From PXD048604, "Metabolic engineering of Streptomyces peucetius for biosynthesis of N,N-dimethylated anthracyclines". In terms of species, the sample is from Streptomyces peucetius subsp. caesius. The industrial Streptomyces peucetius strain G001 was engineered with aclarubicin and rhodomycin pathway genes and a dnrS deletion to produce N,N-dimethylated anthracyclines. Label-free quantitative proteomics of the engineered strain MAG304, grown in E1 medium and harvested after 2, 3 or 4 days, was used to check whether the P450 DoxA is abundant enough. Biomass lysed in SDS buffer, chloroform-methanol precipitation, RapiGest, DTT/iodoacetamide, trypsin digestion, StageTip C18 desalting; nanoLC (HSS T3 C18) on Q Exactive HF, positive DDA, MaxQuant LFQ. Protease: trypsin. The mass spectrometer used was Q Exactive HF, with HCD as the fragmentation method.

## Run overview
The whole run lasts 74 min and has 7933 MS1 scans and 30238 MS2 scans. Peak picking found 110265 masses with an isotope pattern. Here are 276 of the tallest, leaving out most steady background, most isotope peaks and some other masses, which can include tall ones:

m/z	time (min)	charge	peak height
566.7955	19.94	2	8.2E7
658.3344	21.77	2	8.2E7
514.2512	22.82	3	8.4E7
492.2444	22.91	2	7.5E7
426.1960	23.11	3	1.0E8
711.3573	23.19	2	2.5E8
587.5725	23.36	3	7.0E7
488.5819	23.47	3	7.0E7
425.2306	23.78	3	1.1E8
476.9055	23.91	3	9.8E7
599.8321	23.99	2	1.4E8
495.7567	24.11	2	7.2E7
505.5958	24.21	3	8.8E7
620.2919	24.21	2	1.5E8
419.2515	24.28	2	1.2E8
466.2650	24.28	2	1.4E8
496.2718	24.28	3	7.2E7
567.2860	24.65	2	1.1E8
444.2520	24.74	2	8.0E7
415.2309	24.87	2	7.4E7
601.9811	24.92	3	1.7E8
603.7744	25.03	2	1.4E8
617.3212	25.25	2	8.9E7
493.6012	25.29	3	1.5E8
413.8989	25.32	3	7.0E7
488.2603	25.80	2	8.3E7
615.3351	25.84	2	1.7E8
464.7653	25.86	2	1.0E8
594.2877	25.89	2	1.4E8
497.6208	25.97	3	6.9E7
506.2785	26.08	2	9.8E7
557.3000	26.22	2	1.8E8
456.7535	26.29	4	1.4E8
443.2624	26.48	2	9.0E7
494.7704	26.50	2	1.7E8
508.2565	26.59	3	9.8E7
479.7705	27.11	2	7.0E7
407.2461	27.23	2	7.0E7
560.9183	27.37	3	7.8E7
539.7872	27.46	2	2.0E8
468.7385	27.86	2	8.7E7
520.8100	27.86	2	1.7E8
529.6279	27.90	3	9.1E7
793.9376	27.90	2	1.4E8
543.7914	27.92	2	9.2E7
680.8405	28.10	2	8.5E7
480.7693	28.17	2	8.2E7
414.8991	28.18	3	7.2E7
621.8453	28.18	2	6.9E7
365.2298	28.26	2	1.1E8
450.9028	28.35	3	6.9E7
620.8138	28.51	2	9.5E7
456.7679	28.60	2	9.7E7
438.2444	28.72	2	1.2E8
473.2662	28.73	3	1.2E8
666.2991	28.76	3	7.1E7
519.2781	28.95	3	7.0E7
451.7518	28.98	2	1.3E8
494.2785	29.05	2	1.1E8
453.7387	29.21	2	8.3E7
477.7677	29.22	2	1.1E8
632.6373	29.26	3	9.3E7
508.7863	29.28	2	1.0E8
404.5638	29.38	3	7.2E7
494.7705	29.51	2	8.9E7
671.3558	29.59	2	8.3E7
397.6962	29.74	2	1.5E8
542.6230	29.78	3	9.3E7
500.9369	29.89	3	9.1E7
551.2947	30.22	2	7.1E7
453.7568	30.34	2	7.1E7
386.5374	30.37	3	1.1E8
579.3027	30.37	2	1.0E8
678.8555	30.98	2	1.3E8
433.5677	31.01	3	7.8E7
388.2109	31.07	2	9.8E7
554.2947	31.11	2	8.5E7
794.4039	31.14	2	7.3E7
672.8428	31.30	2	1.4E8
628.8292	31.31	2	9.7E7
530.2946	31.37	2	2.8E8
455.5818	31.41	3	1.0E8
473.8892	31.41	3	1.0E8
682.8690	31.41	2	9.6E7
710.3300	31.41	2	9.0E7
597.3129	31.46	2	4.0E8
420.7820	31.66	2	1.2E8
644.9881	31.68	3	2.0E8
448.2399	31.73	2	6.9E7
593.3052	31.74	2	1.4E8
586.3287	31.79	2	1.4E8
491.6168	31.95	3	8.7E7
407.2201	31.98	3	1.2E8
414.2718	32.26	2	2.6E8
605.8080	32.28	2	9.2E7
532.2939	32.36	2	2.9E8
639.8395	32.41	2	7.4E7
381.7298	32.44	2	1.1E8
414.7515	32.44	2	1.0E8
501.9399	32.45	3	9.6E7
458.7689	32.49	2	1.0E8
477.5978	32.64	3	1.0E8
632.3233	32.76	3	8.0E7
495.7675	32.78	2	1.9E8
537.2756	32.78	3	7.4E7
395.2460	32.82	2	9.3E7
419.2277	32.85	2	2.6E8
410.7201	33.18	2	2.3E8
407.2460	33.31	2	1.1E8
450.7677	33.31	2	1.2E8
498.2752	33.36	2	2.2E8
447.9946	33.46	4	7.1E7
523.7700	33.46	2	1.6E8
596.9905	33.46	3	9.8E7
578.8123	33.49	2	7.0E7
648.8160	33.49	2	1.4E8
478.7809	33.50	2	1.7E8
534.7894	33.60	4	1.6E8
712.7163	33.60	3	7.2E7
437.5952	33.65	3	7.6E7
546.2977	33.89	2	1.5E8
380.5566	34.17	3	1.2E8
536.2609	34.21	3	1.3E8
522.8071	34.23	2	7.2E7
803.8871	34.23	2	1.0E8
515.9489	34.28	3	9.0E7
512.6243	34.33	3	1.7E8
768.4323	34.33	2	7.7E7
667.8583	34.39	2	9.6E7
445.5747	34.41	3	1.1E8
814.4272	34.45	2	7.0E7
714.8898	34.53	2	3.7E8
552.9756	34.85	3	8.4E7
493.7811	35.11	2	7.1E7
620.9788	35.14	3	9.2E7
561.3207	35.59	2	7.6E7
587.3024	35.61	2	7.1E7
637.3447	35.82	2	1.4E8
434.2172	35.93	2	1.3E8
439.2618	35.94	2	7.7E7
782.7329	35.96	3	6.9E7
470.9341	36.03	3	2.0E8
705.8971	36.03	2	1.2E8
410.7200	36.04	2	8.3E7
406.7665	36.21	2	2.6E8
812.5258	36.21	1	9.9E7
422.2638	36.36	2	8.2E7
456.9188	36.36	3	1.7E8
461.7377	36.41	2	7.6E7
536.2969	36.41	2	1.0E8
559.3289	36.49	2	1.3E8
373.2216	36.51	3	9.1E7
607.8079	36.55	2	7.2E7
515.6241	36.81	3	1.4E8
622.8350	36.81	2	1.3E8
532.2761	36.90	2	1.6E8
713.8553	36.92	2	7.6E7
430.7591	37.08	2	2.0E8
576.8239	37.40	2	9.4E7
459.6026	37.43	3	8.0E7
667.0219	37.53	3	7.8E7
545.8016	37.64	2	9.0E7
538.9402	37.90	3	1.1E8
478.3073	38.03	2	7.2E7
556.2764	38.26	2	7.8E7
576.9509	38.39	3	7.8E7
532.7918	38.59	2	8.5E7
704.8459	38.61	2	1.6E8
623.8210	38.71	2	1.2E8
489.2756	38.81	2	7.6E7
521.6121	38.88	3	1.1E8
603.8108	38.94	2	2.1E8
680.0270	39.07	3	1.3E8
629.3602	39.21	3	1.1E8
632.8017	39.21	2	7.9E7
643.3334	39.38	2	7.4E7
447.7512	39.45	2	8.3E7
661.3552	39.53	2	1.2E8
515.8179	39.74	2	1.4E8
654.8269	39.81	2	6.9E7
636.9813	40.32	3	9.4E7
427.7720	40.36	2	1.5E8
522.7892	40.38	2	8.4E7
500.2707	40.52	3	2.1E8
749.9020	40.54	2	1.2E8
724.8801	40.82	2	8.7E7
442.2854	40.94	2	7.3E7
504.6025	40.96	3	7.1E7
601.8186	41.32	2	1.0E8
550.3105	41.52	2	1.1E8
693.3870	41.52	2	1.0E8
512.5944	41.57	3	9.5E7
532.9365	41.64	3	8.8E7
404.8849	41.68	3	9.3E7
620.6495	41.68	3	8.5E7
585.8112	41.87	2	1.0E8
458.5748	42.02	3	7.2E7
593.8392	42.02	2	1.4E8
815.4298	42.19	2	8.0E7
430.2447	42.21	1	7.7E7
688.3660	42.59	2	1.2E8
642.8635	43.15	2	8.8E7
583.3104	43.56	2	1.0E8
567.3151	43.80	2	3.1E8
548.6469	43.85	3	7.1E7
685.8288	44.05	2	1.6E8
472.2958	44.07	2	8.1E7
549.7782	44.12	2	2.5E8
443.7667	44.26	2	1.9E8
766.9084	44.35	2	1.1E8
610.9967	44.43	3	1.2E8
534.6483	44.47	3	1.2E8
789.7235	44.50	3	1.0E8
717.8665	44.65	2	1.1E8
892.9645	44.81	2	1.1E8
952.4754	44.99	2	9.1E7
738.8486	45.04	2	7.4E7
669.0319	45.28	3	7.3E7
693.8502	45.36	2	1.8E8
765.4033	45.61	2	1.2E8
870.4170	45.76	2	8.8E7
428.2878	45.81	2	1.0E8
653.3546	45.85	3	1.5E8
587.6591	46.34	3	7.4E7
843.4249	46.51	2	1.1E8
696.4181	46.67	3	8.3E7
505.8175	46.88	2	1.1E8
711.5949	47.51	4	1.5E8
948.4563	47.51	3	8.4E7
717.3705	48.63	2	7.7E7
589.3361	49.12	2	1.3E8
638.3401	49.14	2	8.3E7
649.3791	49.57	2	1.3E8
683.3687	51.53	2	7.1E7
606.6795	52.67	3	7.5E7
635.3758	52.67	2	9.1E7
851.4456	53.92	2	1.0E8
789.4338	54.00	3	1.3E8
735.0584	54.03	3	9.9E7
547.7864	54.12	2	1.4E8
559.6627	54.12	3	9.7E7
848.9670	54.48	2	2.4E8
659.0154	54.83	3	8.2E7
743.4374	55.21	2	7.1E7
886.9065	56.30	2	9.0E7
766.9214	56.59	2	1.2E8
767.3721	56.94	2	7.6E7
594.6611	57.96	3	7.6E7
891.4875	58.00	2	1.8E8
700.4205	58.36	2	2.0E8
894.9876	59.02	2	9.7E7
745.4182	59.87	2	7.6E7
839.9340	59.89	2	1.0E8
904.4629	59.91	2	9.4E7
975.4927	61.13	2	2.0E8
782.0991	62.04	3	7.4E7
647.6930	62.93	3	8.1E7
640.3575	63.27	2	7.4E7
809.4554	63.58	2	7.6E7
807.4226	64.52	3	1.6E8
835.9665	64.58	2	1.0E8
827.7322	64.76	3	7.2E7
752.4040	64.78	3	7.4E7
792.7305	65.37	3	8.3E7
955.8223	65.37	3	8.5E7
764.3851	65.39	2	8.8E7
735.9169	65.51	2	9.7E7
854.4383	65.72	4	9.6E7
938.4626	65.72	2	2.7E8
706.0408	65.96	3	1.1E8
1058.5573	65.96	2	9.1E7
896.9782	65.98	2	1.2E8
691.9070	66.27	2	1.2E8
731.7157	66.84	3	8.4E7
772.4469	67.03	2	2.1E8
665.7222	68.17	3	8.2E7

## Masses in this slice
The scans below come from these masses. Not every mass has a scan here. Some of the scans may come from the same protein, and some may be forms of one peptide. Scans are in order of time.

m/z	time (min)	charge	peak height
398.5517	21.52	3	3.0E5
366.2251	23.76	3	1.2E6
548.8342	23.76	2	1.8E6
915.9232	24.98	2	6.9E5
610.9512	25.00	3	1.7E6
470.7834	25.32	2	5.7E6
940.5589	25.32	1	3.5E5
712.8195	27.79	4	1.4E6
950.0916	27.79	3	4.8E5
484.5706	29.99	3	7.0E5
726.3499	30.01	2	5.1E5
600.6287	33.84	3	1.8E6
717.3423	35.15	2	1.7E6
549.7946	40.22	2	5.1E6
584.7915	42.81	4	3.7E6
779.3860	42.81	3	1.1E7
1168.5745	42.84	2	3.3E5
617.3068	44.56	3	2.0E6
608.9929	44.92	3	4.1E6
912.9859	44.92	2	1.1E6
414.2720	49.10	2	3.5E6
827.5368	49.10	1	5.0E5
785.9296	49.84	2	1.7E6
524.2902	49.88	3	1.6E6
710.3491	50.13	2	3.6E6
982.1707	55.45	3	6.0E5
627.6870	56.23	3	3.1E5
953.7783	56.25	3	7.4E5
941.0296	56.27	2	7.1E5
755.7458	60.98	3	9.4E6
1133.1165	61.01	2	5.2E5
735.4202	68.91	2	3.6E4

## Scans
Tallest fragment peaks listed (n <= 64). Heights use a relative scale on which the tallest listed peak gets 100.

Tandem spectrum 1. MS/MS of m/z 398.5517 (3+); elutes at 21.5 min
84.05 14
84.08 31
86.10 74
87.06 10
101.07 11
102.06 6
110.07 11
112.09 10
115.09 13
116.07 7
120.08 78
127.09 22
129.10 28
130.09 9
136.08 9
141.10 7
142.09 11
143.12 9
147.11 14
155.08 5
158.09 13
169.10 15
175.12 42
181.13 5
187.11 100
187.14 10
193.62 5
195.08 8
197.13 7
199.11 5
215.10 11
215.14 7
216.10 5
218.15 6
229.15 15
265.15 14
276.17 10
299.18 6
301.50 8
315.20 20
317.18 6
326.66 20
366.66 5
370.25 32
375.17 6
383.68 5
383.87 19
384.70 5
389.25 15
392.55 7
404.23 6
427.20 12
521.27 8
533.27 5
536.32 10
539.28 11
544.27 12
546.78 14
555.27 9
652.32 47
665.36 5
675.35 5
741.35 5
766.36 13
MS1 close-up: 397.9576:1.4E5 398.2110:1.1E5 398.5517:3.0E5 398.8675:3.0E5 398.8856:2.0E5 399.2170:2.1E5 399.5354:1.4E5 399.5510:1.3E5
Ranked matches:
- TRRDEFITR, probability 0.99
Explained peaks: Imm-E-H2O 84.05, Imm-L/I 86.10, Imm-E 102.06, Imm-R-NH3 112.09, Imm-F 120.08, y1-NH3 158.09, y1 175.12, b4++ 265.15, y2 276.17, y3 389.25, precursor-H2O+++ 392.55, y4 536.32, y5 665.36

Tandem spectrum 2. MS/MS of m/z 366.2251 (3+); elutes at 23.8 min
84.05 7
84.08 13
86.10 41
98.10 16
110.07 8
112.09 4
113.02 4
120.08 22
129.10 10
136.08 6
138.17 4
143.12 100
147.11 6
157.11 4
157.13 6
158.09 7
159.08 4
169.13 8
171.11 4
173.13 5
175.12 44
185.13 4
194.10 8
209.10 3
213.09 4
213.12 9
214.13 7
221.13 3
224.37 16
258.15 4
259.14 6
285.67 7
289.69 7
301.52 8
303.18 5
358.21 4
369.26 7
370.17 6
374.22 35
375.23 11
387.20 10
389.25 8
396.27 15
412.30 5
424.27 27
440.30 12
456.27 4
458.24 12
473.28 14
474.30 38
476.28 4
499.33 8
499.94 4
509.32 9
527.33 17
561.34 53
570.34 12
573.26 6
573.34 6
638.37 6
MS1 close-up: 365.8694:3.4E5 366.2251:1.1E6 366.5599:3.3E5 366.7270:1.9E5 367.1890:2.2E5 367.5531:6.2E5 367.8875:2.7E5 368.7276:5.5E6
Ranked matches:
- RLVASPVAQR, probability 0.99
Protein: Methionyl-tRNA formyltransferase (fmt, A0ABY6I254)
Explained peaks: Imm-Q-NH3 84.05, Imm-L/I 86.10, Imm-R-NH3 112.09, y1-H2O 157.11, y1-NH3 158.09, y1 175.12, internal-VAS 258.15, y5++ 285.67, y2 303.18, b3 369.26, y3 374.22, a4 412.30, b4 440.30, y4 473.28, a5 499.33, b5-H2O 509.32, b5 527.33, y5 570.34

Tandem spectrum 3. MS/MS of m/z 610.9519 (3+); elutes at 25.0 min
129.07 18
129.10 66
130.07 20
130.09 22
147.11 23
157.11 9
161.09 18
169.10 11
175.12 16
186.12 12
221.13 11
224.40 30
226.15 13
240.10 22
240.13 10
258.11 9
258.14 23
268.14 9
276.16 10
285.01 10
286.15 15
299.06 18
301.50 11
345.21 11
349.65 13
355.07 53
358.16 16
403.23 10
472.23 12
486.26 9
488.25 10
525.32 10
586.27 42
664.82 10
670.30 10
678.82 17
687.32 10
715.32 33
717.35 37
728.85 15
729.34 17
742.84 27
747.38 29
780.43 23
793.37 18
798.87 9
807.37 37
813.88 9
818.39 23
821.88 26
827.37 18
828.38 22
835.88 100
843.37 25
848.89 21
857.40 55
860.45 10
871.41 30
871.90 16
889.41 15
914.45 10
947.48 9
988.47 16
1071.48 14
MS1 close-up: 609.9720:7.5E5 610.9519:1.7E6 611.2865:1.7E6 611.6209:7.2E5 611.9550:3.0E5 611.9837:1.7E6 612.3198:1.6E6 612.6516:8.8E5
Ranked matches:
- REWNEQVEREQEGAA, probability 0.99
Explained peaks: y2 161.09, internal-EGA-H2O 240.10, internal-EGA 258.11, b2-H2O 268.14, b2 286.15, b5-NH3++ 349.65, b5++ 358.16, b3 472.23, b4 586.27, b10-NH3++ 670.30, b10++ 678.82, a5 687.32, b5 715.32, b11++ 742.84, b12-NH3++ 798.87, b12++ 807.37, b13-NH3++ 827.37, b13++ 835.88, b6 843.37, b14++ 871.41, y8 889.41, y9 988.47, b8 1071.48

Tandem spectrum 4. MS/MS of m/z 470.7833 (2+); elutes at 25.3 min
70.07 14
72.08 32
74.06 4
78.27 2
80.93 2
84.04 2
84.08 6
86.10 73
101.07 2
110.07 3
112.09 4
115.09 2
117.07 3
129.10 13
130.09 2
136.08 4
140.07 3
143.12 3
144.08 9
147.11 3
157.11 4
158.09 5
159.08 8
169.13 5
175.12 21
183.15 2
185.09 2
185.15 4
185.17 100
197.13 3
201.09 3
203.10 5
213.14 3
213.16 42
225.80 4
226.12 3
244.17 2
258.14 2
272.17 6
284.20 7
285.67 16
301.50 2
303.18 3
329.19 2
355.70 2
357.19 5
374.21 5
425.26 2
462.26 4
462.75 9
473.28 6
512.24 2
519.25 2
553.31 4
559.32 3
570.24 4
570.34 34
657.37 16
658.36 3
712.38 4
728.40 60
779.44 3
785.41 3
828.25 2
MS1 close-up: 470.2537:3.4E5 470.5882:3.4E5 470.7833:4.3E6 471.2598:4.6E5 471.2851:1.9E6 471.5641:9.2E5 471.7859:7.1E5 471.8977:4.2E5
Relative to scan 2, this peptide measures about 156.10 Da lighter. Recurring here: scan 2's y1, y2, y3, y4, y5 and y5++. Moved by the same mass: that scan's b3 to 213.16 (b2 here), b4 to 284.20 (b3 here).
Ranked matches:
- LVASPVAQR, probability 0.99
Protein: Methionyl-tRNA formyltransferase (fmt, A0ABY6I254)
Explained peaks: Imm-P 70.07, Imm-V 72.08, Imm-Q-NH3 84.04, Imm-L/I 86.10, Imm-Q 101.07, Imm-R-NH3 112.09, y1-H2O 157.11, y1-NH3 158.09, internal-AS 159.08, internal-PV-CO 169.13, y1 175.12, internal-SP 185.09, a2 185.17, internal-PV 197.13, b2 213.16, internal-VAS 258.14, b3 284.20, y5++ 285.67, y2 303.18, y6++ 329.19, y7-H2O++ 355.70, y3-NH3 357.19, y3 374.21, y4 473.28, y5-NH3 553.31, y5 570.34, y6 657.37, y7 728.40

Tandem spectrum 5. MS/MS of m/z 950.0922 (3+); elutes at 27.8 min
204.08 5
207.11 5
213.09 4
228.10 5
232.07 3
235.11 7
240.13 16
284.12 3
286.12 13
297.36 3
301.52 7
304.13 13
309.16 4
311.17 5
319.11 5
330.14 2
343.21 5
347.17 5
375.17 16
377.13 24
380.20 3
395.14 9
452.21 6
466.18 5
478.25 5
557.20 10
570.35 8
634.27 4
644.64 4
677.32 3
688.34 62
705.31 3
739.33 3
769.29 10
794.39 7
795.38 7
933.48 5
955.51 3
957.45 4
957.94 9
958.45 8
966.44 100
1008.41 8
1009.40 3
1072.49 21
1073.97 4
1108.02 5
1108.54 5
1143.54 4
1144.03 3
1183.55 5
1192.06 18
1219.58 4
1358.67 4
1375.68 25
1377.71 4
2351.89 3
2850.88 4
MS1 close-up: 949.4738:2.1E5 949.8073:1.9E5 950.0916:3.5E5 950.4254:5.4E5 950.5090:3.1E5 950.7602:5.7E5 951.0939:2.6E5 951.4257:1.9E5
Ranked matches:
- FSC[Carbamidomethyl]APAAPDPSC[Carbamidomethyl]PDGPHEAGAGEARPAR, probability 0.90
Explained peaks: internal-C[Carbamidomethyl]A-CO 204.08, a2 207.11, internal-PD 213.09, internal-C[Carbamidomethyl]A 232.07, b2 235.11, internal-APA 240.13, internal-APD 284.12, internal-SC[Carbamidomethyl]A 319.11, y3 343.21, b3-H2O 377.13, b3 395.14, internal-PAAPD 452.21, b4 466.18, y10++ 478.25, internal-PDPSC[Carbamidomethyl] 557.20, y5 570.35, b6 634.27, y14++ 688.34, b7 705.31, y16++ 794.39, y10 955.51, y19-H2O++ 957.45, y19-NH3++ 957.94, y19++ 966.44, y21++ 1072.49, y22++ 1108.02, y23++ 1143.54, y24-NH3++ 1183.55, y24++ 1192.06, y14-NH3 1358.67, y14 1375.68

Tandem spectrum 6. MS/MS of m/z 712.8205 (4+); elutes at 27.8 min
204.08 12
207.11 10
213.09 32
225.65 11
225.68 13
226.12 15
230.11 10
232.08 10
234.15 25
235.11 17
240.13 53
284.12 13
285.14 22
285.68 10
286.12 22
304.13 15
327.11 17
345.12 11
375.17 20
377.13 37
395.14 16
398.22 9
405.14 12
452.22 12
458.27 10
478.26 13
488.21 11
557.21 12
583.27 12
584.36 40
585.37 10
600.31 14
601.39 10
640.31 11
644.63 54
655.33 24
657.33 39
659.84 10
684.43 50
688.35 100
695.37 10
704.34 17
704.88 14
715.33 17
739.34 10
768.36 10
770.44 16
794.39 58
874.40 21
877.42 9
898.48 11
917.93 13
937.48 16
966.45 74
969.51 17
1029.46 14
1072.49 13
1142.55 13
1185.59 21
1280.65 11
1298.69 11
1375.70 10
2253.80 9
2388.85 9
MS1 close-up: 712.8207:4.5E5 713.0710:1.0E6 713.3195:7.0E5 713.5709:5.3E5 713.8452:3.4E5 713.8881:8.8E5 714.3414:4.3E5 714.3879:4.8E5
Same neutral mass as scan 5, at another charge and at about the same time. Recurring here: that scan's b2, b3, y10++, y14, y14++, y16++, y19++ and y21++.
Ranked matches:
- FSC[Carbamidomethyl]APAAPDPSC[Carbamidomethyl]PDGPHEAGAGEARPAR, probability 0.90
Explained peaks: a2 207.11, b2 235.11, internal-APA 240.13, internal-APD 284.12, y5++ 285.68, internal-PSC[Carbamidomethyl]-H2O 327.11, internal-PSC[Carbamidomethyl] 345.12, b3-H2O 377.13, b3 395.14, internal-PAAPD 452.22, y10++ 478.26, internal-PDPSC[Carbamidomethyl] 557.21, y17+++ 583.27, y19+++ 644.63, y13++ 659.84, y14++ 688.35, y21+++ 715.33, y16++ 794.39, y17++ 874.40, y18++ 917.93, y10-H2O 937.48, y19++ 966.45, y21++ 1072.49, y14 1375.70

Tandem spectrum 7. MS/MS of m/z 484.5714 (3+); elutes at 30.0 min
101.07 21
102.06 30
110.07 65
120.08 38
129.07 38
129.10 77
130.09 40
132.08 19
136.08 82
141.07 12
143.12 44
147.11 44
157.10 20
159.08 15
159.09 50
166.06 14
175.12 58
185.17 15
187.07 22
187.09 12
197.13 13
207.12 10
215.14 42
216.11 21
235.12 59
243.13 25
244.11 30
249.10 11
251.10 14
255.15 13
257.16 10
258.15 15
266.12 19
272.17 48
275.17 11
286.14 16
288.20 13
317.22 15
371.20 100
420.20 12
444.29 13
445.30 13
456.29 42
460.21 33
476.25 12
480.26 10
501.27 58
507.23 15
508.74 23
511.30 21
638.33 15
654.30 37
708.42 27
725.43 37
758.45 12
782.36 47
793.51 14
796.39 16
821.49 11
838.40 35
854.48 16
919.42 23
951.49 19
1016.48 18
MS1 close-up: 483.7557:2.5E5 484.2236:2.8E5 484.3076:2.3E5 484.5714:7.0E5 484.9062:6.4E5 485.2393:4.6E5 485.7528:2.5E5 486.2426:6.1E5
Ranked matches:
- AGEGWLAEHPEQK, probability 0.99
Protein: Small RNA 2'-O-methyltransferase (OGH68_28845, A0ABY6IGM2)
Explained peaks: a2 101.07, Imm-E 102.06, Imm-H 110.07, b2 129.07, y1-H2O 129.10, y1-NH3 130.09, y1 147.11, Imm-W 159.09, y2-H2O 257.16, y2-NH3 258.15, y2 275.17, y8++ 476.25, y4 501.27, y5 638.33, y7 838.40, y8 951.49
Probable second peptide in the scan: VGDYPHQFSGGMR (3+), giving b2 157.10, y1 175.12, y4 420.20, y5 507.23, y6 654.30, y7 782.36, y8 919.42, y9 1016.48

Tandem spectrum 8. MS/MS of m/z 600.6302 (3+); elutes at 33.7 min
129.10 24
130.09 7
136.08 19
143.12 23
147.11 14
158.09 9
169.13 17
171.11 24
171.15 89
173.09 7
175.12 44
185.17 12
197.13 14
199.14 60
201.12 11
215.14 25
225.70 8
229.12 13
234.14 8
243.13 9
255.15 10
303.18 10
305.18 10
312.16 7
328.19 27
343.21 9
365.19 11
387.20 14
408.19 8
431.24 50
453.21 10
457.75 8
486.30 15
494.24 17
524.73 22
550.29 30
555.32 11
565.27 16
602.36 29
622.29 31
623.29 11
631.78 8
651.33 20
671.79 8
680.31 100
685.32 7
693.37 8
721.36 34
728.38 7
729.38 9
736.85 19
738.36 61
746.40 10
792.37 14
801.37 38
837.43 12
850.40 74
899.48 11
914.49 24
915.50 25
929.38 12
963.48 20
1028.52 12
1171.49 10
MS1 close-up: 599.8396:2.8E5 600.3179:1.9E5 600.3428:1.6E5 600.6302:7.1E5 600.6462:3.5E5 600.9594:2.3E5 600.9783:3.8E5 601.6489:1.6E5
Ranked matches:
- VVELPVDC[Carbamidomethyl]DRADAANR, probability 0.99
Explained peaks: y1-NH3 158.09, a2 171.15, y1 175.12, b2 199.14, internal-PVD 312.16, b3 328.19, y7++ 387.20, y4 431.24, y9++ 524.73, y11++ 631.78, y12-NH3++ 671.79, y12++ 680.31, b12++ 685.32, y13++ 736.85, y14-H2O++ 792.37, y14++ 801.37

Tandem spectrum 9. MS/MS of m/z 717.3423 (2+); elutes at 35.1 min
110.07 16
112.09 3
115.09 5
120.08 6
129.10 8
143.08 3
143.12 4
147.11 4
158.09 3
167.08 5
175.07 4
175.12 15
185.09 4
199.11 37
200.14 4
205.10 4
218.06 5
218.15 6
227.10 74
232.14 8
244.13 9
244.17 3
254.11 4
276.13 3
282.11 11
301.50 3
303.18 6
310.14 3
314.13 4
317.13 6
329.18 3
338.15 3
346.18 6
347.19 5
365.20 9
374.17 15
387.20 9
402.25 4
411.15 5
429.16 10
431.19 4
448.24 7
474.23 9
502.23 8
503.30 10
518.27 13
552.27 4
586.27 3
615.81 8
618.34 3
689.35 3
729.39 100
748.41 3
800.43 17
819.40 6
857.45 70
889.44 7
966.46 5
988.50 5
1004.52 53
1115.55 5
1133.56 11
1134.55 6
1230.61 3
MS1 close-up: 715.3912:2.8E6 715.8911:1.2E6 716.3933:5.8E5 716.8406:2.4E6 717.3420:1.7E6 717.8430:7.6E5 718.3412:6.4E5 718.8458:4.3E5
Ranked matches:
- DSPEFGAPETVAGR as its M+1 isotope, probability 0.99
Protein: non-specific serine/threonine protein kinase (OGH68_07310, A0ABY6I5N0)
Explained peaks: Imm-R-NH3 112.09, Imm-F 120.08, y1-NH3 158.09, internal-SP-H2O 167.08, a2 175.07, y1 175.12, internal-SP 185.09, internal-PE-CO 199.11, internal-FG 205.10, internal-PE 227.10, y2 232.14, internal-FGA 276.13, b3-H2O 282.11, y3 303.18, internal-SPE 314.13, internal-TVAG 329.18, y7++ 365.20, internal-PEF 374.17, y4 402.25, b4-H2O 411.15, b4 429.16, internal-PEFG 431.19, internal-PEFGA 502.23, y5 503.30, y12++ 615.81, y7 729.39, y8 800.43, y9 857.45, y10 1004.52, y11-H2O 1115.55, y11 1133.56, y12 1230.61

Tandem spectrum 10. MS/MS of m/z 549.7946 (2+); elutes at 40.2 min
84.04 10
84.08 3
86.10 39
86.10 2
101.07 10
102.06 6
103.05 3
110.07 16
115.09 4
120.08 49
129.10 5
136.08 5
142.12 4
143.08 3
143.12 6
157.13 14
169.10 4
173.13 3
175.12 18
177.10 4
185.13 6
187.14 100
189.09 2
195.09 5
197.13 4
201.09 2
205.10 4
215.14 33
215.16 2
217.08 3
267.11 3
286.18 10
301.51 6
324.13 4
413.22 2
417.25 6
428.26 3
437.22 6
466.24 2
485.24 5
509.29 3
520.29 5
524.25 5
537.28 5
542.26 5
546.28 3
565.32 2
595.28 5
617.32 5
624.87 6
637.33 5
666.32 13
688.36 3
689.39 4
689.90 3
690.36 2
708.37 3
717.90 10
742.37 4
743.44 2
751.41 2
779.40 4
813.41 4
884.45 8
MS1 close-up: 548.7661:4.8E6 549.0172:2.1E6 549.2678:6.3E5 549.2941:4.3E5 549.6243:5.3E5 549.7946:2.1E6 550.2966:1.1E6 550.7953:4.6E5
Ranked matches:
- TLAASLGHELS, probability 0.99
Explained peaks: Imm-E-H2O 84.04, Imm-L/I 86.10, Imm-E 102.06, Imm-H 110.07, internal-AA-CO 115.09, internal-AA 143.08, internal-LA-CO 157.13, internal-LA 185.13, a2 187.14, internal-GH 195.09, b2-H2O 197.13, b2 215.14, internal-HE 267.11, b3 286.18, internal-GHE 324.13, internal-LGHE 437.22, y4 485.24, y5-H2O 524.25, y5 542.26, y6-H2O 637.33, b8 751.41, y8 813.41, y9 884.45

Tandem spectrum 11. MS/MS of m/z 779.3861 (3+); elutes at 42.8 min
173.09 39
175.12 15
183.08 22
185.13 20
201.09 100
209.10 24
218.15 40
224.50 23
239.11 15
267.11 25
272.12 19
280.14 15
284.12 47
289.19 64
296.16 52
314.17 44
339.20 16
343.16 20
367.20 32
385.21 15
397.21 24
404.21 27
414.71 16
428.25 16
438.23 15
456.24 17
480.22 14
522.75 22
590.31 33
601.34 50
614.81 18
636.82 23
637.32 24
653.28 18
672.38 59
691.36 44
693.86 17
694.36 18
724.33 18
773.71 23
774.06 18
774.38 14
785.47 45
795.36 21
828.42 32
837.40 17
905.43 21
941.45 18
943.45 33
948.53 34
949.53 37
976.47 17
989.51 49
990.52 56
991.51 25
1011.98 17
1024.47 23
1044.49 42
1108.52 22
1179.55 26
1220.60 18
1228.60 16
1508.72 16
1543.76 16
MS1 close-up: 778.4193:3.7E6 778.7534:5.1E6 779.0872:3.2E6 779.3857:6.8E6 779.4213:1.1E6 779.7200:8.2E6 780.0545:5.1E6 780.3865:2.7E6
Ranked matches:
- EALAAAHESLDALTDHTSVDAAK, probability 0.99
Explained peaks: a2 173.09, b2-H2O 183.08, internal-AL 185.13, b2 201.09, internal-AH 209.10, y2 218.15, internal-HT 239.11, internal-HE 267.11, internal-AAH 280.14, y3 289.19, b3-H2O 296.16, b3 314.17, b4-H2O 367.20, b4 385.21, y4 404.21, y8++ 414.71, a5 428.25, b5-H2O 438.23, b5 456.24, y10++ 522.75, y6 590.31, y12++ 614.81, y7 691.36, precursor-NH3+++ 773.71, y8 828.42, y17++ 905.43, y9 943.45, y19++ 976.47, y20++ 1011.98, b20++ 1024.47, y10 1044.49, b11 1108.52, b12 1179.55, y12 1228.60, b15 1508.72, y15 1543.76

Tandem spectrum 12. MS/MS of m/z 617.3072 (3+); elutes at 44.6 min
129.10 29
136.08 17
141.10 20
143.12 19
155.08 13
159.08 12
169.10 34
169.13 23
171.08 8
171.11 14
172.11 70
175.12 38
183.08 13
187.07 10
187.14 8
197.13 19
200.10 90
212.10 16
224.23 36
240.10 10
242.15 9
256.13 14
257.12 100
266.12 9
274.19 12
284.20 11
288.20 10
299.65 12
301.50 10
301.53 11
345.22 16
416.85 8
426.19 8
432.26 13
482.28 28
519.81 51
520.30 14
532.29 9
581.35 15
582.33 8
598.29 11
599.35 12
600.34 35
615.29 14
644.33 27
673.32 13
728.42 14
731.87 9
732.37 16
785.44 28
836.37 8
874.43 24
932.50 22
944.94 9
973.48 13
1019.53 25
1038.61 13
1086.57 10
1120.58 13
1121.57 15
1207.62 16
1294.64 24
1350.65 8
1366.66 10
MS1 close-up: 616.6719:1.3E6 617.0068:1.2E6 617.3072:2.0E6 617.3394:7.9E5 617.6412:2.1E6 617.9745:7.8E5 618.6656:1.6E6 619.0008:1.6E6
Ranked matches: no peptide assigned

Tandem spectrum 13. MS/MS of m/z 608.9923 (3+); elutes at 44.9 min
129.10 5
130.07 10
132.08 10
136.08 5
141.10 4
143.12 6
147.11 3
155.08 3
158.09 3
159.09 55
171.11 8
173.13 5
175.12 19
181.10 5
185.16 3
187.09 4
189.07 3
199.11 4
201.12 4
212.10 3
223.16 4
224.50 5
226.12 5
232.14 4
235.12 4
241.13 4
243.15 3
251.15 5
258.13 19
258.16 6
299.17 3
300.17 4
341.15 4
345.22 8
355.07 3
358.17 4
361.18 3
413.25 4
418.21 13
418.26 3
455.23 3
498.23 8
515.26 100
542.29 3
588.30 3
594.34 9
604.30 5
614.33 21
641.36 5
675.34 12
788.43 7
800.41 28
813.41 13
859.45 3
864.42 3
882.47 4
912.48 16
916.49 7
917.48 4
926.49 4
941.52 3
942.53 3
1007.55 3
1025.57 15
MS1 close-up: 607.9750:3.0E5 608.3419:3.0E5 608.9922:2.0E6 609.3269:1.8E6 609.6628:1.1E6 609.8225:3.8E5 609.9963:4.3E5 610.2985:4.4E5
Ranked matches:
- VANKEVGDVLWVPGGER, probability 0.99
Protein: Corrinoid adenosyltransferase (OGH68_25115, A0ABY6IBN4)
Explained peaks: a2 143.12, internal-PG 155.08, y1-NH3 158.09, Imm-W 159.09, b2 171.11, y1 175.12, y3++ 181.10, internal-PGG 212.10, internal-NK 243.15, y5++ 258.13, internal-LW 300.17, internal-PGGE 341.15, y3 361.18, b4 413.25, y4 418.21, y5-NH3 498.23, y5 515.26, b5 542.29, y6 614.33, b6 641.36, y7 800.41, b8 813.41, b9 912.48, b10-H2O 1007.55, b10 1025.57

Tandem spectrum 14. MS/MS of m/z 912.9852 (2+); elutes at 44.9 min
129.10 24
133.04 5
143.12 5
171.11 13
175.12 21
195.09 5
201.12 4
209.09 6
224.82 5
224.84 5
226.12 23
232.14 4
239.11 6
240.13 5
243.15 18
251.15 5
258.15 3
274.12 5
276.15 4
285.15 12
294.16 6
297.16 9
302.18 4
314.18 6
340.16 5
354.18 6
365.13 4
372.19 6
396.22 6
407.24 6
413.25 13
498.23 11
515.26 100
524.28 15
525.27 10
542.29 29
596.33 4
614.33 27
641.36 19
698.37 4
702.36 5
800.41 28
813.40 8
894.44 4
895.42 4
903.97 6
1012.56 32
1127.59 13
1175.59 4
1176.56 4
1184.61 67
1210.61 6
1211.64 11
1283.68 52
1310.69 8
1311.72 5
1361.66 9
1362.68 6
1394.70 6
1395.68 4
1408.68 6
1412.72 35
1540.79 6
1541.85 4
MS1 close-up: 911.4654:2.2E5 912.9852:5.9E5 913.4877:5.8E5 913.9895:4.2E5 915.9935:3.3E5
Same neutral mass as scan 13, in a different charge state and at about the same time. Shared peaks include scan 13's b4, b5, b6, b8, y1, y5, y6 and y7.
Ranked matches:
- VANKEVGDVLWVPGGER, probability 0.99
Protein: Corrinoid adenosyltransferase (OGH68_25115, A0ABY6IBN4)
Explained peaks: a2 143.12, b2 171.11, y1 175.12, internal-KE-H2O 240.13, internal-NK 243.15, internal-KE 258.15, b3 285.15, internal-ANK 314.18, internal-NKE-H2O 354.18, internal-NKE 372.19, b4-NH3 396.22, b4 413.25, y5-NH3 498.23, y5 515.26, b5-H2O 524.28, b5-NH3 525.27, b5 542.29, y6 614.33, b6 641.36, b7 698.37, y7 800.41, b8 813.40, precursor-H2O++ 903.97, y9 1012.56, y10 1127.59, y11 1184.61, b11 1211.64, y12 1283.68, b12 1310.69, y13-H2O 1394.70, y13-NH3 1395.68, y13 1412.72

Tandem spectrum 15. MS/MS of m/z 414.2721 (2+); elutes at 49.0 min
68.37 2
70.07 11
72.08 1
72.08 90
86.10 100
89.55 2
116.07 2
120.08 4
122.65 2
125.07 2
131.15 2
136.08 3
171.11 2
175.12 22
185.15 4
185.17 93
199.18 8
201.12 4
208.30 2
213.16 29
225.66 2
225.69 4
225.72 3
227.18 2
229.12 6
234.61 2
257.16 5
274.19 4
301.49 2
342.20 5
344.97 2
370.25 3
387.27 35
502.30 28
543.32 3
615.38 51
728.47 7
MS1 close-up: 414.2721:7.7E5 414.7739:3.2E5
Ranked matches:
- VLLDLVR, probability 0.99
Explained peaks: Imm-V 72.08, Imm-L/I 86.10, y1 175.12, a2 185.17, internal-LL-CO 199.18, internal-LD-CO 201.12, b2 213.16, internal-LL 227.18, internal-LD 229.12, y2-NH3 257.16, y2 274.19, internal-LLD 342.20, y3-NH3 370.25, y3 387.27, y4 502.30, y5 615.38, y6 728.47

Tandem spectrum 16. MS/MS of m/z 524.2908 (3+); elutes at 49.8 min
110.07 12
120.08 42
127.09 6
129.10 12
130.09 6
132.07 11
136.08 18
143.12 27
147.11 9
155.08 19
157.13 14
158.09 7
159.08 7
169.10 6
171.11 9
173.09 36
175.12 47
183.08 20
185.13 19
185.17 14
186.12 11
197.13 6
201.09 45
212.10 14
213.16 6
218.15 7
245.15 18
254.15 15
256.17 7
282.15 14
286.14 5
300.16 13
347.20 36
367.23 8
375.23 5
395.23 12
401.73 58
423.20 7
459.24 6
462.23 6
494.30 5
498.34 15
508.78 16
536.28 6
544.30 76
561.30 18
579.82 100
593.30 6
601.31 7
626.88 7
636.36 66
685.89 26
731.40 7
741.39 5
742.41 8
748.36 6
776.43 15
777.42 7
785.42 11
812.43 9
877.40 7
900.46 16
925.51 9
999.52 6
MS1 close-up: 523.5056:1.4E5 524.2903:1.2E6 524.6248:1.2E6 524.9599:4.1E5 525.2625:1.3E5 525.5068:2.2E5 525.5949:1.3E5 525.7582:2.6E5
Ranked matches:
- EAVLAAVDALRDTAR, probability 0.99
Explained peaks: internal-AV-CO 143.12, internal-LA-CO 157.13, y1-NH3 158.09, internal-AV 171.11, a2 173.09, y1 175.12, b2-H2O 183.08, internal-LA 185.13, internal-VL-CO 185.17, b2 201.09, internal-VL 213.16, internal-LAA 256.17, b3-H2O 282.15, internal-AVD 286.14, b3 300.16, y3 347.20, b4-H2O 395.23, y7++ 401.73, y8++ 459.24, y4 462.23, y9++ 508.78, y10++ 544.30, y11++ 579.82, y5-NH3 601.31, y12++ 636.36, y13++ 685.89, y7-NH3 785.42, y8-NH3 900.46, y9-NH3 999.52

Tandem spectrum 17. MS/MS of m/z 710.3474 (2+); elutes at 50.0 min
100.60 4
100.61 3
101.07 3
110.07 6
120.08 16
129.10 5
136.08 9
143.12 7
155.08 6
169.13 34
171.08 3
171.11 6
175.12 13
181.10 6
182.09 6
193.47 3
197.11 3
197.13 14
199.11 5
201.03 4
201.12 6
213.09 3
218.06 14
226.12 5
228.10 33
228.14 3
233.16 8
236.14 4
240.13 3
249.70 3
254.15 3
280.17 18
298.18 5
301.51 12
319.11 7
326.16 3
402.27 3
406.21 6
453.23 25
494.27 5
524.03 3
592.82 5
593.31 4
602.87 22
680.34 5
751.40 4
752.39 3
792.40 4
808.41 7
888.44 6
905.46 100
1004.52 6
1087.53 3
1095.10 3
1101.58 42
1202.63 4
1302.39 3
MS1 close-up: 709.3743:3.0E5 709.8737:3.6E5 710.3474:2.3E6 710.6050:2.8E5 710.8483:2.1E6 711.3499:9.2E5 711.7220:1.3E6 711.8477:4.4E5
Ranked matches:
- GC[Carbamidomethyl]TPAPGAWTVFR, probability 0.90
Protein: Methionyl-tRNA formyltransferase (fmt, A0ABY6I254)
Explained peaks: Imm-F 120.08, y1 175.12, b2 218.06, internal-APG 226.12, b3 319.11, y11-H2O++ 592.82, y11-NH3++ 593.31, y9 1004.52, y10 1101.58, y11 1202.63

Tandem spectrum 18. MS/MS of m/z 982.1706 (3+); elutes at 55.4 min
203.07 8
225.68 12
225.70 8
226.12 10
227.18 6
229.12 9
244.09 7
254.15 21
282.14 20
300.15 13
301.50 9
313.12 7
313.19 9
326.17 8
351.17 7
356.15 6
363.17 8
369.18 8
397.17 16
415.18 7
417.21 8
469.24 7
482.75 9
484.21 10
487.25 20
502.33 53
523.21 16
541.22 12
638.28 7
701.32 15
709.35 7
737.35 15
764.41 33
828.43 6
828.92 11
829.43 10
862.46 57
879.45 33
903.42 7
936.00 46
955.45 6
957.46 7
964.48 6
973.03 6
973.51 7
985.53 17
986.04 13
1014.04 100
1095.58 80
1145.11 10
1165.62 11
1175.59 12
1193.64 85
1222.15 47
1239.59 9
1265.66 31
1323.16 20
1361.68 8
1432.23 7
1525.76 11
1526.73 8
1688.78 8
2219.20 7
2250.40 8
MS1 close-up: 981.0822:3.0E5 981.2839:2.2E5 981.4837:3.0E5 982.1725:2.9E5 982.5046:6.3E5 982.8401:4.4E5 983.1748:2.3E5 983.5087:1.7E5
Ranked matches:
- EGLDSGPVYGVITEPVRPTDTSGDLLTR, probability 0.99
Protein: Methionyl-tRNA formyltransferase (fmt, A0ABY6I254)
Explained peaks: internal-DS 203.07, internal-LL 227.18, internal-LD 229.12, internal-GPV 254.15, b3-H2O 282.14, b3 300.15, internal-EPV 326.17, b4-H2O 397.17, b4 415.18, internal-GPVY 417.21, b5-H2O 484.21, y4 502.33, b6-H2O 541.22, b7-H2O 638.28, b8-H2O 737.35, y14++ 764.41, y15++ 828.92, y8 862.46, y16++ 879.45, y17++ 936.00, y18++ 985.53, y19++ 1014.04, y20++ 1095.58, y21++ 1145.11, y11 1175.59, y22++ 1193.64, y23++ 1222.15, y24++ 1265.66, y25++ 1323.16

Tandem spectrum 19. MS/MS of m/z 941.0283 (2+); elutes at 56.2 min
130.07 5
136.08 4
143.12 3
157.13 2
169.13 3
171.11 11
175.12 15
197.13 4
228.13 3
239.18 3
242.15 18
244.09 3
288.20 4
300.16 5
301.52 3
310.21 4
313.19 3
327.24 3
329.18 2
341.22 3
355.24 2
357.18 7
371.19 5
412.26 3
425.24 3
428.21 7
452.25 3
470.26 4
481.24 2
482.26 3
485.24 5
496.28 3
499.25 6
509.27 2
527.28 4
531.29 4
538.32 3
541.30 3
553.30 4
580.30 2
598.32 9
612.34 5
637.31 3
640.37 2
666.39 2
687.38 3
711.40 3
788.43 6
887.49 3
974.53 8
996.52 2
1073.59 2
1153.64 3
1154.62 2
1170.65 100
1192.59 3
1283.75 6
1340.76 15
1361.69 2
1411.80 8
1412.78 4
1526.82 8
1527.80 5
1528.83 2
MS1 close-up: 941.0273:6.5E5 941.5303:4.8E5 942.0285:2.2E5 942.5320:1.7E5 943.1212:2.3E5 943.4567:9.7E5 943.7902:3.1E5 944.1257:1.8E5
Ranked matches:
- VAALDAGLPVSVTGVQIDR, probability 0.99
Explained peaks: a2 143.12, internal-PV-CO 169.13, b2 171.11, y1 175.12, internal-PV 197.13, internal-VQ 228.13, b3 242.15, internal-DAG 244.09, internal-ALD 300.16, internal-LPV 310.21, a4 327.24, internal-VQI 341.22, b4 355.24, internal-QID 357.18, internal-AALD 371.19, b5-H2O 452.25, b5 470.26, y4 531.29, b6 541.30, b7-H2O 580.30, b7 598.32, y6 687.38, b8 711.40, y7 788.43, y8 887.49, y9 974.53, y10 1073.59, y11 1170.65, y13 1340.76, y14 1411.80, y15 1526.82

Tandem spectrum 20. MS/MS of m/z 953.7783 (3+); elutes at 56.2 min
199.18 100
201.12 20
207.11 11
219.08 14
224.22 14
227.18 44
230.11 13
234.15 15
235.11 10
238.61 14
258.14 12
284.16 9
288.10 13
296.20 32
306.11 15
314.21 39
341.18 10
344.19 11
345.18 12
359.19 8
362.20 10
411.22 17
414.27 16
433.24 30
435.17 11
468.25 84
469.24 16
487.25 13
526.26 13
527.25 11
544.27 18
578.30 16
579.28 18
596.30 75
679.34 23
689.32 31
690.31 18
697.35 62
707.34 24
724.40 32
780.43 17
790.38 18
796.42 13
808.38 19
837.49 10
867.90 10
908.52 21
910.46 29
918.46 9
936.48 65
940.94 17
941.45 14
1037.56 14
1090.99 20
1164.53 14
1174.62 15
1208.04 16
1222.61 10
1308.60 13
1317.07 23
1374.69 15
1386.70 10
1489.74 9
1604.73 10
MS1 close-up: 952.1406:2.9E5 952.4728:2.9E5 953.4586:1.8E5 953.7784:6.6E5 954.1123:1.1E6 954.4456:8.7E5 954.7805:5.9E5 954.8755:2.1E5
Ranked matches: none found

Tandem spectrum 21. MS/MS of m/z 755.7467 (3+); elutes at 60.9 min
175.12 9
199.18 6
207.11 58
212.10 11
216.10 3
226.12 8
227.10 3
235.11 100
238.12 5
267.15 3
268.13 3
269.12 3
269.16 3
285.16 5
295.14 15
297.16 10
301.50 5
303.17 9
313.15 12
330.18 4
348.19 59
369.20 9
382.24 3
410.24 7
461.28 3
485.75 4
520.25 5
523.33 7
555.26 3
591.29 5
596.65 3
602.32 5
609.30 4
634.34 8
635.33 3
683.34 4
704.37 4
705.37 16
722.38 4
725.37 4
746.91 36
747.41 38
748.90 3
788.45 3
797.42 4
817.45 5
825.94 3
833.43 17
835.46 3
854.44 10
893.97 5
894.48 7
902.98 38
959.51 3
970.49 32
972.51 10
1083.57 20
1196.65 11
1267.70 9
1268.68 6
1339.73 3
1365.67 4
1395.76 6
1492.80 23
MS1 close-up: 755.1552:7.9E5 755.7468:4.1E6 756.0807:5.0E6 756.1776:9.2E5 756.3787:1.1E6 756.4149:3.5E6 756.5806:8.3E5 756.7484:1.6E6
Ranked matches:
- SFILPGGTPGAALLHQAC[Carbamidomethyl]TVVR, probability 0.99
Protein: Corrinoid adenosyltransferase (OGH68_25115, A0ABY6IBN4)
Explained peaks: y1 175.12, a2 207.11, internal-PGG 212.10, internal-GGT 216.10, internal-PGA 226.12, b2 235.11, internal-PGAA 297.16, internal-PGGT 313.15, b3-H2O 330.18, b3 348.19, internal-PGAAL 410.24, b4 461.28, y8++ 485.75, y5 634.34, y6 705.37, y14++ 746.91, y14++ iso1 747.41, y15++ 797.42, y16++ 825.94, y7 833.43, y18-H2O++ 893.97, y18++ 902.98, y19++ 959.51, y8 970.49, y9 1083.57, y10 1196.65, y11 1267.70, y13 1395.76, y14 1492.80

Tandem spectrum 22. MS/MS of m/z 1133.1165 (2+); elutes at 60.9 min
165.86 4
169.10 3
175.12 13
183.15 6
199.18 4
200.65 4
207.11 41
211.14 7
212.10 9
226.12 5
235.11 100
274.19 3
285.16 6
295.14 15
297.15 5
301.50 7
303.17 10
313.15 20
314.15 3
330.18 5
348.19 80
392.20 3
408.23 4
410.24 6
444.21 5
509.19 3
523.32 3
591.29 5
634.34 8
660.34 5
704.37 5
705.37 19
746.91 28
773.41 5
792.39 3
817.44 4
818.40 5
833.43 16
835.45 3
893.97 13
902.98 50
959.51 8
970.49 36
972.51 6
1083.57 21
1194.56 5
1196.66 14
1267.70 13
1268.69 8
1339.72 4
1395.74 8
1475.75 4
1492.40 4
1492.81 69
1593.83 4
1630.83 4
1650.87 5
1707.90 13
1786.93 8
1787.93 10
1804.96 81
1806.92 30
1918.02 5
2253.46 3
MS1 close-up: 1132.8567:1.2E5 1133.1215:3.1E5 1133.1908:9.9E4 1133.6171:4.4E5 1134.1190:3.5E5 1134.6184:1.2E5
Same neutral mass as scan 21, at another charge and at about the same time. The peaks in common include that scan's y9, y10, y11, y13, y14, y14++, y18++ and y19++.
Ranked matches:
- SFILPGGTPGAALLHQAC[Carbamidomethyl]TVVR, probability 0.99
Protein: Corrinoid adenosyltransferase (OGH68_25115, A0ABY6IBN4)
Explained peaks: y1 175.12, internal-LP-CO 183.15, a2 207.11, internal-LP 211.14, internal-PGG 212.10, internal-PGA 226.12, b2 235.11, y2 274.19, internal-PGAA 297.15, internal-PGGT 313.15, b3-H2O 330.18, b3 348.19, internal-PGAAL 410.24, internal-PGAALL 523.32, y5 634.34, y6 705.37, y14++ 746.91, b8 773.41, y7 833.43, y18-H2O++ 893.97, y18++ 902.98, y19++ 959.51, y8 970.49, y9 1083.57, y10 1196.66, y11 1267.70, y13 1395.74, y14-NH3 1475.75, y14 1492.81, y15 1593.83, y16 1650.87, y17 1707.90, y18-H2O 1786.93, y18-NH3 1787.93, y18 1804.96, y19 1918.02

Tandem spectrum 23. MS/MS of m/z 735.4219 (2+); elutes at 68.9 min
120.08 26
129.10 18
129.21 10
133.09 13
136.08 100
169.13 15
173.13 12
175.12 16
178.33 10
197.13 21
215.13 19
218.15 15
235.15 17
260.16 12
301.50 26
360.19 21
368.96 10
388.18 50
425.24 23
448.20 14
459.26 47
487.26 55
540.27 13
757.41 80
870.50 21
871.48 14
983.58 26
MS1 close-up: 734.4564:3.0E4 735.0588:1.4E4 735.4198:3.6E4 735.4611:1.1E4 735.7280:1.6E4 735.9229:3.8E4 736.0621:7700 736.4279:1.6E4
Ranked matches:
- [Gln->pyro-Glu]-QLYVLLPVLDDAK, probability 0.85
Protein: Small RNA 2'-O-methyltransferase (OGH68_28845, A0ABY6IGM2)
Explained peaks: y1-H2O 129.10, Imm-Y 136.08, a2 197.13, y2 218.15, a3 360.19, b3 388.18, internal-PVLD 425.24, y4 448.20, a4 459.26, b4 487.26, internal-PVLDD 540.27, y7 757.41, y8 870.50, y9 983.58

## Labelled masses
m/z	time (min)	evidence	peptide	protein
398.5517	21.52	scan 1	TRRDEFITR	-
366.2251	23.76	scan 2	RLVASPVAQR	fmt
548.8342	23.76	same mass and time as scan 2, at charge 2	RLVASPVAQR	fmt
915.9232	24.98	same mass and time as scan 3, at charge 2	REWNEQVEREQEGAA	-
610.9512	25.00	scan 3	REWNEQVEREQEGAA	-
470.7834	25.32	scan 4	LVASPVAQR	fmt
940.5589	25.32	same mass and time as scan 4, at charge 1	LVASPVAQR	fmt
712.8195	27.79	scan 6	FSC[Carbamidomethyl]APAAPDPSC[Carbamidomethyl]PDGPHEAGAGEARPAR	-
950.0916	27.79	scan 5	FSC[Carbamidomethyl]APAAPDPSC[Carbamidomethyl]PDGPHEAGAGEARPAR	-
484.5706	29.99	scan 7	AGEGWLAEHPEQK	Small RNA 2'-O-methyltransferase (A0ABY6IGM2)
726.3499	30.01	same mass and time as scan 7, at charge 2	AGEGWLAEHPEQK	Small RNA 2'-O-methyltransferase (A0ABY6IGM2)
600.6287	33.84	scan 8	VVELPVDC[Carbamidomethyl]DRADAANR	-
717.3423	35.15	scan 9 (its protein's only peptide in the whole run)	DSPEFGAPETVAGR as its M+1 isotope	non-specific serine/threonine protein kinase (A0ABY6I5N0) (rests on one peptide)
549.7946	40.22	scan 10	TLAASLGHELS	-
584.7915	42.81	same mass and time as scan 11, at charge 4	EALAAAHESLDALTDHTSVDAAK	-
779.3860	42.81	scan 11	EALAAAHESLDALTDHTSVDAAK	-
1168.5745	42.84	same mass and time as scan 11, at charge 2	EALAAAHESLDALTDHTSVDAAK	-
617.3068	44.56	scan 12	unknown	-
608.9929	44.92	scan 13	VANKEVGDVLWVPGGER	Corrinoid adenosyltransferase (A0ABY6IBN4)
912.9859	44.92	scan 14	VANKEVGDVLWVPGGER	Corrinoid adenosyltransferase (A0ABY6IBN4)
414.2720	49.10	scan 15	VLLDLVR	-
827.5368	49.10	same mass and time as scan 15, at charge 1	VLLDLVR	-
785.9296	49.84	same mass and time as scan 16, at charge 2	EAVLAAVDALRDTAR	-
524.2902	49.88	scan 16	EAVLAAVDALRDTAR	-
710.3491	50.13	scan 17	GC[Carbamidomethyl]TPAPGAWTVFR	fmt
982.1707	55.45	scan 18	EGLDSGPVYGVITEPVRPTDTSGDLLTR	fmt
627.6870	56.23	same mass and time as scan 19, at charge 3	VAALDAGLPVSVTGVQIDR	-
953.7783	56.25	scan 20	unknown	-
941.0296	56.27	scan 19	VAALDAGLPVSVTGVQIDR	-
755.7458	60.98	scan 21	SFILPGGTPGAALLHQAC[Carbamidomethyl]TVVR	Corrinoid adenosyltransferase (A0ABY6IBN4)
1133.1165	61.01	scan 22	SFILPGGTPGAALLHQAC[Carbamidomethyl]TVVR	Corrinoid adenosyltransferase (A0ABY6IBN4)
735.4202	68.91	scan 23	[Gln->pyro-Glu]-QLYVLLPVLDDAK	Small RNA 2'-O-methyltransferase (A0ABY6IGM2)

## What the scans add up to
- Scans 2, 4, 17 and 18: 4 peptides of Methionyl-tRNA formyltransferase (fmt, A0ABY6I254). These scans cover residues 43-52, 141-168 and 227-239 of its 314 residues.
- Scans 7 and 23: 2 peptides of Small RNA 2'-O-methyltransferase (OGH68_28845, A0ABY6IGM2). These scans cover residues 189-201 and 216-228 of its 486 residues.
- Scans 13, 14, 21 and 22: 2 peptides of Corrinoid adenosyltransferase (OGH68_25115, A0ABY6IBN4). These scans cover residues 115-136 and 174-190 of its 190 residues.